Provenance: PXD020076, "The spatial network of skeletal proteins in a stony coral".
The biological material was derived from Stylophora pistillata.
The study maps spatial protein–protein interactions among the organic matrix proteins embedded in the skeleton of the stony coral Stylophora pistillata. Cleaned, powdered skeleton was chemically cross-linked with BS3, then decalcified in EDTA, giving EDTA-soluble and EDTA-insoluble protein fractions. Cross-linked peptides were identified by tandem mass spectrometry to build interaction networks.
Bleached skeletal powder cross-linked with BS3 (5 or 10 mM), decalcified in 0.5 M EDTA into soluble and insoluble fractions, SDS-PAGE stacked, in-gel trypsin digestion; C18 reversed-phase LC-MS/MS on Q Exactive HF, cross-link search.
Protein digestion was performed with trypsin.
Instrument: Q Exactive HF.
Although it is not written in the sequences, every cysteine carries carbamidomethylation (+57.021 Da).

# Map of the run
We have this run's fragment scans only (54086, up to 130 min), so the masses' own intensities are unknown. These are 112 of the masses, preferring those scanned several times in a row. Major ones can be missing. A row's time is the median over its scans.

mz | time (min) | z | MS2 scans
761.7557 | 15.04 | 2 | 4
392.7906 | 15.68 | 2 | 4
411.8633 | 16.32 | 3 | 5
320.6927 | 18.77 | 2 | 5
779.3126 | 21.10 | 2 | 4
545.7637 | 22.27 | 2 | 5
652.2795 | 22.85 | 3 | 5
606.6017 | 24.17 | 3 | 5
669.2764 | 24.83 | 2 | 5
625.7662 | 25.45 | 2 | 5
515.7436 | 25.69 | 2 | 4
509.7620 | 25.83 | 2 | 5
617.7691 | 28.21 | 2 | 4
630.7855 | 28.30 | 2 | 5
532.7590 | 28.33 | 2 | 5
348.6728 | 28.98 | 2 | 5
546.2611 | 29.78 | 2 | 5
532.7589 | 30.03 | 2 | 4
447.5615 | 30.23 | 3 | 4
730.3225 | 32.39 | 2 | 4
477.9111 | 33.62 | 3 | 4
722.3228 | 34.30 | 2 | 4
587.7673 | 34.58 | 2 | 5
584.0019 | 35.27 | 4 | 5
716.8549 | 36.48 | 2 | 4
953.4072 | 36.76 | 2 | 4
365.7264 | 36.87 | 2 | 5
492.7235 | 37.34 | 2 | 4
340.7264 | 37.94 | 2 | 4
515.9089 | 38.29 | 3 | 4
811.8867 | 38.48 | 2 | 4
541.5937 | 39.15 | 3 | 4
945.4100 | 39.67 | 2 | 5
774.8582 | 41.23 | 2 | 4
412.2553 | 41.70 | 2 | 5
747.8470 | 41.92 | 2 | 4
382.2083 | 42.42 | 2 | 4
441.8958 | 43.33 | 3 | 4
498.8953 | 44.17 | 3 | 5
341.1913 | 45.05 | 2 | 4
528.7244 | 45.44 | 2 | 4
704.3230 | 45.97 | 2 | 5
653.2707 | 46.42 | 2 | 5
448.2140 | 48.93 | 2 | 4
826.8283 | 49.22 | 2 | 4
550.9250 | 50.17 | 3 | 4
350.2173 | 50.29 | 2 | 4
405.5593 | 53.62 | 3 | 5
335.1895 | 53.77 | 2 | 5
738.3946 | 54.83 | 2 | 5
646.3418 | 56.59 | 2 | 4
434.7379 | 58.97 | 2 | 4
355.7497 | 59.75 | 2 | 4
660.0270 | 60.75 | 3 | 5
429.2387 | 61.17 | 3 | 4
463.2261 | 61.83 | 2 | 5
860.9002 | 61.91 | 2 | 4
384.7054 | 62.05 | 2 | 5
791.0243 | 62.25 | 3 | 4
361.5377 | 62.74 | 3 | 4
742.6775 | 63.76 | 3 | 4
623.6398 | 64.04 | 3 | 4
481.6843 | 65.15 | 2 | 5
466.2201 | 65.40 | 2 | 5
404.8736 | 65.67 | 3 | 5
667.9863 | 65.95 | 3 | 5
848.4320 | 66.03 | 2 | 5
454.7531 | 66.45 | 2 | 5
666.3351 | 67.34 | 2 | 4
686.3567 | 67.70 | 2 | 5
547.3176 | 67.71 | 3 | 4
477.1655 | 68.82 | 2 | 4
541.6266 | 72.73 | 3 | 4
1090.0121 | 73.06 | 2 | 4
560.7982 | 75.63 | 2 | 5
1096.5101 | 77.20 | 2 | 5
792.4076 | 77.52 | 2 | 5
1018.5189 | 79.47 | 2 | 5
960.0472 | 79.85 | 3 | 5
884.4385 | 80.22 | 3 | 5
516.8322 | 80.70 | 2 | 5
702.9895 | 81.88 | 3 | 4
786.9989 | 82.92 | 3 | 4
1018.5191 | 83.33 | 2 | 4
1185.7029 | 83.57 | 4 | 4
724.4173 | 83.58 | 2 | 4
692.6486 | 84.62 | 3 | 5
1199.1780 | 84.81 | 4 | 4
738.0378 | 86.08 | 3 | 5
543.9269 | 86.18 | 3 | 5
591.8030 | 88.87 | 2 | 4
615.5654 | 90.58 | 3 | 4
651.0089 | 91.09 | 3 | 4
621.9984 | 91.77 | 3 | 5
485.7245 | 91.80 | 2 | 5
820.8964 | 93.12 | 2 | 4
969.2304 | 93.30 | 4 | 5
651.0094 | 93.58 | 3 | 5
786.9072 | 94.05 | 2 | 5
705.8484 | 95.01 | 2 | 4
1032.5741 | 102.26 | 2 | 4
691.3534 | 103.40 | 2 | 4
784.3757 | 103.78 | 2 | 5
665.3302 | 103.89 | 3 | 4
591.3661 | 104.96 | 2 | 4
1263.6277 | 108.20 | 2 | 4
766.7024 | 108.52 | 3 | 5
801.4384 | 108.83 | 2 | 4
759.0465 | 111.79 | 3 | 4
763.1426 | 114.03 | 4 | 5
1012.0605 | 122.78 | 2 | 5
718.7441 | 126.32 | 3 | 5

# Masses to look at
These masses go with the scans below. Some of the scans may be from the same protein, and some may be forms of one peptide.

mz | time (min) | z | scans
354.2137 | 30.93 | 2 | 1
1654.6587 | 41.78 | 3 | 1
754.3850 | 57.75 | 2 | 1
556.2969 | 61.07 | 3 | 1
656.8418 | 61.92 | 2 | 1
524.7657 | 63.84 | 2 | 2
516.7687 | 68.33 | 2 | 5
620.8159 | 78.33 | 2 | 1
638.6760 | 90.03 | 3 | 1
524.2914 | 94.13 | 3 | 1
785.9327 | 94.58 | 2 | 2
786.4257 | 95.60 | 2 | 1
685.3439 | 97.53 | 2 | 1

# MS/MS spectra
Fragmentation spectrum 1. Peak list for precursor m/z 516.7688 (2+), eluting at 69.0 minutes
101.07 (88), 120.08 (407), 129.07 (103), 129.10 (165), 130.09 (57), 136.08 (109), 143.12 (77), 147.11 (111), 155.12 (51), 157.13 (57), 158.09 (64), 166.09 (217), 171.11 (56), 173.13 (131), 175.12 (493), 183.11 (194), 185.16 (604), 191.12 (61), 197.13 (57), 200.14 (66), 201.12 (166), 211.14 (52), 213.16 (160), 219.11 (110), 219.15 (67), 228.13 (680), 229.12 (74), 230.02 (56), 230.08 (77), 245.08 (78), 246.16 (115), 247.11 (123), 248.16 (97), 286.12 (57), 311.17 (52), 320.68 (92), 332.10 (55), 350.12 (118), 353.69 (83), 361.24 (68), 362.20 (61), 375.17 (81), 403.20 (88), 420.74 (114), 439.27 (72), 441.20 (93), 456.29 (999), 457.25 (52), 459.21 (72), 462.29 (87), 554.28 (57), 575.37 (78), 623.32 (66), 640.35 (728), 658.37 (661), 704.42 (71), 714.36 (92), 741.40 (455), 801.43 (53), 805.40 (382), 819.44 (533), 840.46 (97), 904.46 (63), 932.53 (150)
Fragment assignments: a2 101.07, b2 129.07, y1-NH3 158.09, y1 175.12, a3 200.14, b3 228.13, y2 246.16, b4-CH4SO 311.17, b4 375.17, y6++ 403.20, y4-NH3 439.27, y4 456.29, y5 658.37, y6-CH4SO 741.40, y6 805.40, y7-CH4SO 840.46, y7 904.46
Suggested sequence: GAVM[Oxidation]W[Oxidation]PLAR, probability 0.75

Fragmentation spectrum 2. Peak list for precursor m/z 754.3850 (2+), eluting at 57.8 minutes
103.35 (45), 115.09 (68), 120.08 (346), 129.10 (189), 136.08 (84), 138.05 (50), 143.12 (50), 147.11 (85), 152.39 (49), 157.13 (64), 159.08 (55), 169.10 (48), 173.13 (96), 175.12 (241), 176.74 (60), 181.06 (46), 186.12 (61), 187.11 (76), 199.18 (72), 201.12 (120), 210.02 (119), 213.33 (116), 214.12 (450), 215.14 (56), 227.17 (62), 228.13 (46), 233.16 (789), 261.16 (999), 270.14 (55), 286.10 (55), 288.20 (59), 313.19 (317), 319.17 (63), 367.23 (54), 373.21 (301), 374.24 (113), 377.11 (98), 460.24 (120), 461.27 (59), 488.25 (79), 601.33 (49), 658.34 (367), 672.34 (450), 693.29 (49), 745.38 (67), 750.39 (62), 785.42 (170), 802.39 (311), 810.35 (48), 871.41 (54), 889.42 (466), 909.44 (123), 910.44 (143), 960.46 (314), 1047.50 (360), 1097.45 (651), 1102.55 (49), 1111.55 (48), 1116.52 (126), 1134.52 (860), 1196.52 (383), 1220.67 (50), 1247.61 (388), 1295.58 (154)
Fragment assignments: none made
Suggested sequence: none found

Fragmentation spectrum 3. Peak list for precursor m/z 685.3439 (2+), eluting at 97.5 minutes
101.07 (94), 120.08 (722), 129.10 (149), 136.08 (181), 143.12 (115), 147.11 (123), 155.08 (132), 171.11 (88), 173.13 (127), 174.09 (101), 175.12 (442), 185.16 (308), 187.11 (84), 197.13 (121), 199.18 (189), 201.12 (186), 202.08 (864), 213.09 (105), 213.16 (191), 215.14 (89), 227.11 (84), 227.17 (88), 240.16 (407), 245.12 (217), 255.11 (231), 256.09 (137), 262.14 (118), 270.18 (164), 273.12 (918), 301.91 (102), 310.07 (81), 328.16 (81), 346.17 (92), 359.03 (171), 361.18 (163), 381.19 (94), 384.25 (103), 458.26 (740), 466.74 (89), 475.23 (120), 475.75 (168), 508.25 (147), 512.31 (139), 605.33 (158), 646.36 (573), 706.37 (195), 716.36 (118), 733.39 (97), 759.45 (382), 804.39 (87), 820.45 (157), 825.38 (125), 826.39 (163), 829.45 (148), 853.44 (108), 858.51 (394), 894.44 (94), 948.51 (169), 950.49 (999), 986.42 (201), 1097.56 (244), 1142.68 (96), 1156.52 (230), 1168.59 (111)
Fragment assignments: imm F 120.08, y1-H2O 129.10, y1 147.11, a2 174.09, int(PV) 197.13, b2 202.08, a3 245.12, b3-H2O 255.11, b3-NH3 256.09, y2 262.14, b3 273.12, int(PFT-H2O) 328.16, int(PFT) 346.17, y4 458.26, y8-H2O++ 466.74, y8++ 475.75, y5 605.33, y6 706.37, y7 853.44, y8 950.49, y9 1097.56, y10 1168.59
Suggested sequence: NSAFPFTFPVDK, probability 0.75

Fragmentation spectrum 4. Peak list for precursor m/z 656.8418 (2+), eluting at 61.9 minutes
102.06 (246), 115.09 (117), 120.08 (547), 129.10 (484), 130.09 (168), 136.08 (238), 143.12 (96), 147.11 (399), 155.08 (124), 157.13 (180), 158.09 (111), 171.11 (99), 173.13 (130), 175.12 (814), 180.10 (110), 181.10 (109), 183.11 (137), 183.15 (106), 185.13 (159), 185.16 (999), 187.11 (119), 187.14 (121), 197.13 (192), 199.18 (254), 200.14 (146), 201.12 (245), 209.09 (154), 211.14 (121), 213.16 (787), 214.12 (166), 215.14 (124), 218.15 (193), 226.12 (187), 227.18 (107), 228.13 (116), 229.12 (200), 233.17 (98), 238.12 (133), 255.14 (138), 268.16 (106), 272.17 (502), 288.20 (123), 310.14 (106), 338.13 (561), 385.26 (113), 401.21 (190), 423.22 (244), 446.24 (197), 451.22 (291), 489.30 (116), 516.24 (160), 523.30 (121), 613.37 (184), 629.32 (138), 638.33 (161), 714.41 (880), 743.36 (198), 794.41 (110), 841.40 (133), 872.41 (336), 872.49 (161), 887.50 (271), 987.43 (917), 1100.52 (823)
Fragment assignments: imm E 102.06, y1-NH3 158.09, y1 175.12, a2 185.16, b2 213.16, y2-NH3 255.14, y2 272.17, y3 401.21, y4 516.24, y5 629.32, y6 743.36, y7 872.41, y8 987.43, y9 1100.52
Suggested sequence: VLIDENLDEPR, probability 0.99

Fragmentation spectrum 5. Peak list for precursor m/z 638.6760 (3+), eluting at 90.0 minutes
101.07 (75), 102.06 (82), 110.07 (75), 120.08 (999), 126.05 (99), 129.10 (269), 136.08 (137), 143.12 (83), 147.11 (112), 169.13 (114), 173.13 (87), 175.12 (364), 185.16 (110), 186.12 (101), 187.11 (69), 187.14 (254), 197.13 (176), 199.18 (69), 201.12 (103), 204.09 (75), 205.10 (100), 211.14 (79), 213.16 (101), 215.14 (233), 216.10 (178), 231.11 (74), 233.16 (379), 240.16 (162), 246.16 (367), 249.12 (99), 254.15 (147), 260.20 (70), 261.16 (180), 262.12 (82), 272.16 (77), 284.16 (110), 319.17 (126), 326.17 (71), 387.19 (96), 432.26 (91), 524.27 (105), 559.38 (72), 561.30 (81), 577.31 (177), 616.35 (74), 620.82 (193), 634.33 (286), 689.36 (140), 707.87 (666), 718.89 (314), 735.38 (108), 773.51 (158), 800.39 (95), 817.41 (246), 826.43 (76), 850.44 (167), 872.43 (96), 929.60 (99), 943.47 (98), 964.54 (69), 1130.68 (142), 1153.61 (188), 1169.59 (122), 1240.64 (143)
Fragment assignments: imm F 120.08, y1 175.12, a2 187.14, b2-H2O 197.13, b2 215.14, y2 246.16, b3-H2O 254.15, b3 272.16, int(LDP) 326.17, int(TGLD) 387.19, y5 616.35, y13++ 707.87, y16++ 850.44
Suggested sequence: ITGLDPAGPLFTN[Deamidated]VRDAR, probability 0.75

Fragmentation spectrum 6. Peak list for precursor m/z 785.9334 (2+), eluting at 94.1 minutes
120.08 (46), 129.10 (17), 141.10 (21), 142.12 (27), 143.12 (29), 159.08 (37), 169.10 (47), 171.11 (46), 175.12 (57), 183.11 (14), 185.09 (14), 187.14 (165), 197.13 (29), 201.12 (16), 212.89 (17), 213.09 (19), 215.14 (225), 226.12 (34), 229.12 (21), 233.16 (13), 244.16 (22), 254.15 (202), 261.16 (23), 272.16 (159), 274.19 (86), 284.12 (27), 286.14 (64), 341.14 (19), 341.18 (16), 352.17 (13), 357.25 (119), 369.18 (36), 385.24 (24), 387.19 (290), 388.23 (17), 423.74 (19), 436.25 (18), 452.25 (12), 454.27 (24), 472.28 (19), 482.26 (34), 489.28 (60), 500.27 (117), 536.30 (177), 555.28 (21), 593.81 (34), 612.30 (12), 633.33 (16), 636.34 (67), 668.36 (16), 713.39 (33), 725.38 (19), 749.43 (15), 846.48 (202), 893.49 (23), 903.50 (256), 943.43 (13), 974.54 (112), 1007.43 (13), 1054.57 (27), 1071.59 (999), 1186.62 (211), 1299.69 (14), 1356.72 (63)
Fragment assignments: imm F 120.08, int(PA-CO) 141.10, int(GL-CO) 143.12, int(TG) 159.08, int(PA) 169.10, int(GL) 171.11, y1 175.12, int(DP-CO) 185.09, a2 187.14, b2-H2O 197.13, int(LD-CO) 201.12, int(DP) 213.09, b2 215.14, int(PAG) 226.12, int(LD) 229.12, int(LF-CO) 233.16, a3 244.16, b3-H2O 254.15, int(LF) 261.16, b3 272.16, y2 274.19, int(DPA) 284.12, int(GLD) 286.14, int(DPAG) 341.14, a4 357.25, b4 385.24, int(TGLD) 387.19, y3 388.23, y7++ 423.74, int(PAGPL) 436.25, y8++ 452.25, a5 472.28, b5-H2O 482.26, y4 489.28, b5 500.27, y10++ 536.30, y11++ 593.81, y5 636.34, b7 668.36, b8 725.38, y6 749.43, y7 846.48, y8 903.50, y9 974.54, y10-NH3 1054.57, y10 1071.59, y11 1186.62, y12 1299.69, y13 1356.72
Suggested sequence: ITGLDPAGPLFTNVR, probability 0.99

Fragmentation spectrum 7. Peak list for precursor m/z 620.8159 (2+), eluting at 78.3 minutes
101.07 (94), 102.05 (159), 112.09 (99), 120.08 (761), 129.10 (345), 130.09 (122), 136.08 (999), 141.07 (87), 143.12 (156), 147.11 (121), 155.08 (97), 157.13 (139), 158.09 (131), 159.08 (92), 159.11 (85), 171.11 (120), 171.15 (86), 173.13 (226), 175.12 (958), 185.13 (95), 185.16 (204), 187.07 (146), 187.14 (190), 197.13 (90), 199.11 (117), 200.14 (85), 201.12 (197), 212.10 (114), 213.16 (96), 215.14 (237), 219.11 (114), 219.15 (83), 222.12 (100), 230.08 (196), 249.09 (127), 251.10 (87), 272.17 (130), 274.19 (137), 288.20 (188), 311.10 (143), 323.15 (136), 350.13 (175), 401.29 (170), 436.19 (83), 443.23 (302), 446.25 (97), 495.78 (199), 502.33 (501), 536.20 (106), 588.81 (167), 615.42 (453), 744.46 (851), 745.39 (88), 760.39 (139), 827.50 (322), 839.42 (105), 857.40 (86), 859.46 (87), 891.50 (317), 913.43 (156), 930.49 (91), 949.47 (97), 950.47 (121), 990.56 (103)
Fragment assignments: imm E 102.05, imm R-NH3 112.09, imm Y 136.08, y1-NH3 158.09, a2 159.08, y1 175.12, b2 187.07, y2 288.20, b3 350.13, y3 401.29, y7++ 446.25, y4 502.33, p-CH4SO++ 588.81, y5 615.42, y6 744.46, y7-CH4SO 827.50, y7 891.50, y8-CH4SO 990.56
Suggested sequence: ADYM[Oxidation]ELTLIR, probability 0.99

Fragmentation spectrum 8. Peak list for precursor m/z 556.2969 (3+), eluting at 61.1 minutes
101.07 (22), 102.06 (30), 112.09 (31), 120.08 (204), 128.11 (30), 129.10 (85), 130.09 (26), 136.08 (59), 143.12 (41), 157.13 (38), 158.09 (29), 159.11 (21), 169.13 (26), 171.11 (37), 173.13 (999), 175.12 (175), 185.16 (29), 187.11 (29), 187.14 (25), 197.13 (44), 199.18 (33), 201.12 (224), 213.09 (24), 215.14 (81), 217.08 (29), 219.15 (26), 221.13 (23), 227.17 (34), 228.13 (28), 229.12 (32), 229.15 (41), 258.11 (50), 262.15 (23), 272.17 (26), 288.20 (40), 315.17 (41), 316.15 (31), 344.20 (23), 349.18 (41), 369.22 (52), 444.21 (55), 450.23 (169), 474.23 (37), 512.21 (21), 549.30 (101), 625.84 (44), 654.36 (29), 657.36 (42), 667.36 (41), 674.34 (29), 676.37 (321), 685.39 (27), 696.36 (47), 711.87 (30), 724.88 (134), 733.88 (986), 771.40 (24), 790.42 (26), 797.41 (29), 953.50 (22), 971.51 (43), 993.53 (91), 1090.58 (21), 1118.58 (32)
Fragment assignments: imm R-NH3 112.09, imm F 120.08, y1-NH3 158.09, int(PV-CO) 169.13, a2 173.13, y1 175.12, int(PV) 197.13, b2 201.12, int(DT) 217.08, int(LD) 229.12, y2 262.15, b3 316.15, y3 349.18, y4 450.23, int(DTTR) 474.23, y5 549.30, y11++ 625.84, y12-H2O++ 667.36, b6 674.34, y12++ 676.37, y6 696.36, y13-H2O++ 724.88, y13++ 733.88, b7 771.40, y14++ 790.42, y7 797.41, b9-H2O 953.50, b9 971.51, y9 993.53, b10 1118.58
Suggested sequence: SLDTTRPVTFVTSSR, probability 0.99

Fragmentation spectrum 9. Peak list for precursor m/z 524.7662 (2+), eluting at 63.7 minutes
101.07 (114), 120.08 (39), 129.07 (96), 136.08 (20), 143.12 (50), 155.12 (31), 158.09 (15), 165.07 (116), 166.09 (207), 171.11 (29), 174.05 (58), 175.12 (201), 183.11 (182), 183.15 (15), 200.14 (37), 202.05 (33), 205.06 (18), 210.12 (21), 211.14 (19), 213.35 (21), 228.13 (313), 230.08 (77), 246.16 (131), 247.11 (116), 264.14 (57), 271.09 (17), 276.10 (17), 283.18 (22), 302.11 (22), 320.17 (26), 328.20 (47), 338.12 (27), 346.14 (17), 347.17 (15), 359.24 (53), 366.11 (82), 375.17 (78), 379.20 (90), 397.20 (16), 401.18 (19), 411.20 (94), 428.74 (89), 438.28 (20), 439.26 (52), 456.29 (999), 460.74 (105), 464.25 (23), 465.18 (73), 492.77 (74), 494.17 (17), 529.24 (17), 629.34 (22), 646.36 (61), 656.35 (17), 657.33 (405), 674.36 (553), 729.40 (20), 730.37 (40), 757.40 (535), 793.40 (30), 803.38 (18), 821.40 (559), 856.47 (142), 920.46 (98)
Fragment assignments: a2 101.07, b2 129.07, int(AV-CO) 143.12, y1-NH3 158.09, int(AV) 171.11, y1 175.12, int(PL-CO) 183.15, a3 200.14, b3-H2O 210.12, int(PL) 211.14, b3 228.13, y2 246.16, int(VM[Oxidation]) 247.11, int(M[Oxidation]W[Dioxidation]-CO) 338.12, a4 347.17, y3 359.24, int(M[Oxidation]W[Dioxidation]) 366.11, b4 375.17, y6-CH4SO++ 379.20, y6++ 411.20, y7-CH4SO++ 428.74, y4-H2O 438.28, y4-NH3 439.26, y4 456.29, y7++ 460.74, int(VM[Oxidation]W[Dioxidation]) 465.18, p-CH4SO++ 492.77, b5-CH4SO 529.24, y5-NH3 657.33, y5 674.36, y6-CH4SO 757.40, y6 821.40, y7-CH4SO 856.47, y7 920.46
Suggested sequence: GAVM[Oxidation]W[Dioxidation]PLAR, probability 0.90

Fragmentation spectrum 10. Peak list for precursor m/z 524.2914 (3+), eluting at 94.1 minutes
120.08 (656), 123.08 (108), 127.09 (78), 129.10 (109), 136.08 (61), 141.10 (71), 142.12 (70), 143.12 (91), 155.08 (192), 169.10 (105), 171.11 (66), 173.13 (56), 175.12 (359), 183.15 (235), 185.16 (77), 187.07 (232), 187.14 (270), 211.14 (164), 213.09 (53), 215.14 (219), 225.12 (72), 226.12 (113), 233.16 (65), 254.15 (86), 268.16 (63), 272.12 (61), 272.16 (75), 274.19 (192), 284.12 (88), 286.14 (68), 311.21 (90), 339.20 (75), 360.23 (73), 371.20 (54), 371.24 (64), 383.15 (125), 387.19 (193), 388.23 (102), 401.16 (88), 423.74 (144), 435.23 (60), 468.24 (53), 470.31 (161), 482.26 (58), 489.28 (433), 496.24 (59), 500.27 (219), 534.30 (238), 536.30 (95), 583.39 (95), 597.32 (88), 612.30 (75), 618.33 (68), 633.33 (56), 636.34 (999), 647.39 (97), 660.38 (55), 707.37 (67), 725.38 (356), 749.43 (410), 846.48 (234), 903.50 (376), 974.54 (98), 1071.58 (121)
Same neutral mass as scan 6, in a different charge state and at about the same time. Shared peaks include that scan's y5, y6, y7, y7++, y8, y9, y10 and y10++.
Fragment assignments: imm F 120.08, int(GP-CO) 127.09, int(PA-CO) 141.10, int(GL-CO) 143.12, int(GP) 155.08, int(PA) 169.10, int(GL) 171.11, y1 175.12, int(PL-CO) 183.15, a2 187.14, int(PL) 211.14, int(DP) 213.09, b2 215.14, int(PAG) 226.12, b3-H2O 254.15, int(GPL) 268.16, b3 272.16, y2 274.19, int(DPA) 284.12, int(GLD) 286.14, int(AGPL) 339.20, y3-NH3 371.20, int(TGLD) 387.19, y3 388.23, y7++ 423.74, b5-H2O 482.26, y4 489.28, b5 500.27, y10++ 536.30, b6 597.32, y5-H2O 618.33, y5 636.34, b8-H2O 707.37, b8 725.38, y6 749.43, y7 846.48, y8 903.50, y9 974.54, y10 1071.58
Suggested sequence: ITGLDPAGPLFTNVR, probability 0.99

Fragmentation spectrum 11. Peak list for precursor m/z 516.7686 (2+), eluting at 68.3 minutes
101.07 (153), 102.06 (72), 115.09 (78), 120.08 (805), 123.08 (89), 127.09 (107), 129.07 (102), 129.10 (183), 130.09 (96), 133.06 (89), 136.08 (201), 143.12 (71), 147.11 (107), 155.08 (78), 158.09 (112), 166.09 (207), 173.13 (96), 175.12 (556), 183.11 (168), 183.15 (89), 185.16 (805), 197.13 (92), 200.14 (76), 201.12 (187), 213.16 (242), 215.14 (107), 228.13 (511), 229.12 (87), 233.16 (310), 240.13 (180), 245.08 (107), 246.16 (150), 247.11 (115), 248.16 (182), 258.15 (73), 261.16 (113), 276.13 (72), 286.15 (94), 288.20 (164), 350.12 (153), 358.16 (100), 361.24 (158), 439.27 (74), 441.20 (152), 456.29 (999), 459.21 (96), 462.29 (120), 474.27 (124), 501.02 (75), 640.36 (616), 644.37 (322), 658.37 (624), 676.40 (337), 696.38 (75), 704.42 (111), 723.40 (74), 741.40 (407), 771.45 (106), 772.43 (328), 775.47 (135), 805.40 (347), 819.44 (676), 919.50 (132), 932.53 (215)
Against scan 9, this peptide measures about 16.00 Da lighter. Recurring here: scan 9's b2, b3, y1, y2 and y4. Shifted by that mass: that scan's y5 to 658.37, y6 to 805.40.
Fragment assignments: a2 101.07, b2 129.07, y1-NH3 158.09, y1 175.12, a3 200.14, b3 228.13, y2 246.16, y4-NH3 439.27, y4 456.29, y5 658.37, y6-CH4SO 741.40, y6 805.40
Suggested sequence: GAVM[Oxidation]W[Oxidation]PLAR, probability 0.75

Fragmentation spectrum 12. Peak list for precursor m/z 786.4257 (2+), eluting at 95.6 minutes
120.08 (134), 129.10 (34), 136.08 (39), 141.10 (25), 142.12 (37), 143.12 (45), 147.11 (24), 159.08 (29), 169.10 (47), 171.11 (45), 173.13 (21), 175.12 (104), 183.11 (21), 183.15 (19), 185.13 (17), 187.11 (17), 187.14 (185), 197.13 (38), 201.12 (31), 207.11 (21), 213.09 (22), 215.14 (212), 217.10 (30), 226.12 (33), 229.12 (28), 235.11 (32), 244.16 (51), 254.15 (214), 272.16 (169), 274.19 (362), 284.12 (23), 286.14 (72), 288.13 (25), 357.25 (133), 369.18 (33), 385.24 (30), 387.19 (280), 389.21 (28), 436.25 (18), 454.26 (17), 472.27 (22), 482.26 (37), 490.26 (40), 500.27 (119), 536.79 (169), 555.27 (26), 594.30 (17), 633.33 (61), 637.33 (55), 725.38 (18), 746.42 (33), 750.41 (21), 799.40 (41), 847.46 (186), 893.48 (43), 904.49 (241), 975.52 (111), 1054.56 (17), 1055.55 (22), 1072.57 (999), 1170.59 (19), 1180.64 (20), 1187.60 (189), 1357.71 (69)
Against scan 10, the neutral mass is about 0.98 Da heavier. Shared peaks include scan 10's b2, b3, b5, b8, y1 and y2. Shifted by that mass: scan 10's y3 to 389.21, y4 to 490.26, y5 to 637.33, y6 to 750.41, y7 to 847.46.
Fragment assignments: imm F 120.08, int(PA-CO) 141.10, int(GL-CO) 143.12, int(TG) 159.08, int(PA) 169.10, int(GL) 171.11, y1 175.12, a2 187.14, b2-H2O 197.13, int(LD-CO) 201.12, int(DP) 213.09, b2 215.14, int(PAG) 226.12, int(LD) 229.12, a3 244.16, b3-H2O 254.15, b3 272.16, y2 274.19, int(DPA) 284.12, int(GLD) 286.14, a4 357.25, b4 385.24, int(TGLD) 387.19, y3 389.21, int(PAGPL) 436.25, a5 472.27, b5-H2O 482.26, y4 490.26, b5 500.27, y10++ 536.79, y11++ 594.30, y5 637.33, b8 725.38, y6 750.41, y7 847.46, y8 904.49, y9 975.52, y10-H2O 1054.56, y10-NH3 1055.55, y10 1072.57, y11-NH3 1170.59, y11 1187.60, y13 1357.71
Suggested sequence: ITGLDPAGPLFTN[Deamidated]VR, probability 0.99

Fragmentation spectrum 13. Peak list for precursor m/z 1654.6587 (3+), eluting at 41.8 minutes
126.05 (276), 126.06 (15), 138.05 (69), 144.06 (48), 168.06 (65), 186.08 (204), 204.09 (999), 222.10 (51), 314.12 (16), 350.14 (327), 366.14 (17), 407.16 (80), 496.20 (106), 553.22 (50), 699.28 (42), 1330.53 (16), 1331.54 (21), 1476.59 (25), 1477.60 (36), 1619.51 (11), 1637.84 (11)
Fragment assignments: none made
Suggested sequence: no confident match

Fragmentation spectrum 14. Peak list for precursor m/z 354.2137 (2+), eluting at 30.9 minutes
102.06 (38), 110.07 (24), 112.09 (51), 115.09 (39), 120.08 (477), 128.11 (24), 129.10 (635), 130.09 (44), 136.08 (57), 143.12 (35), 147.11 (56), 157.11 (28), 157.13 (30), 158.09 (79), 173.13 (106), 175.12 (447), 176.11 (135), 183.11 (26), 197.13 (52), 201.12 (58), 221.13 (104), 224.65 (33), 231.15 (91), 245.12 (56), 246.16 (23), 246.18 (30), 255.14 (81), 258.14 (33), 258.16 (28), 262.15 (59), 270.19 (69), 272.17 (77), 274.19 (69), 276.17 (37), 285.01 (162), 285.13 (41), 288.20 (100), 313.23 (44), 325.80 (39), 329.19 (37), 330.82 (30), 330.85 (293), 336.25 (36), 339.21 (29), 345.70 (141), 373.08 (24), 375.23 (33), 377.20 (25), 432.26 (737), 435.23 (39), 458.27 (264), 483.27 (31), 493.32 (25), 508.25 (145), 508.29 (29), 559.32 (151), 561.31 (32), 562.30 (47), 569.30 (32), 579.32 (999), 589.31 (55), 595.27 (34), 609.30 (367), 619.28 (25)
Fragment assignments: none made
Suggested sequence: none found

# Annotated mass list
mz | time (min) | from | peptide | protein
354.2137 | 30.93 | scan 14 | no label | -
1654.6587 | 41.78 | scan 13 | no label | -
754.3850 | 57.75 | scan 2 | no label | -
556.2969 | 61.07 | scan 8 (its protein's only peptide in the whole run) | SLDTTRPVTFVTSSR | GUSB (rests on one peptide)
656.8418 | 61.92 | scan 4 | VLIDENLDEPR | LRP6
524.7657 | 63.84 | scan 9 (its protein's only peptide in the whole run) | GAVM[Oxidation]W[Dioxidation]PLAR | MMP13 (rests on one peptide)
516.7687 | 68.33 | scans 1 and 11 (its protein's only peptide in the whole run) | GAVM[Oxidation]W[Oxidation]PLAR (uncertain) | MMP13, if the peptide is right (rests on one peptide)
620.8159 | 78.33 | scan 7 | ADYM[Oxidation]ELTLIR | ZP2
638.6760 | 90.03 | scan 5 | ITGLDPAGPLFTN[Deamidated]VRDAR (uncertain) | PNLIPRP2, if the peptide is right
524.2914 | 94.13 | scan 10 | ITGLDPAGPLFTNVR | PNLIPRP2
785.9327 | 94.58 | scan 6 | ITGLDPAGPLFTNVR | PNLIPRP2
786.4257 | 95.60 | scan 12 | ITGLDPAGPLFTN[Deamidated]VR | PNLIPRP2
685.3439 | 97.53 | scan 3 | NSAFPFTFPVDK (uncertain) | -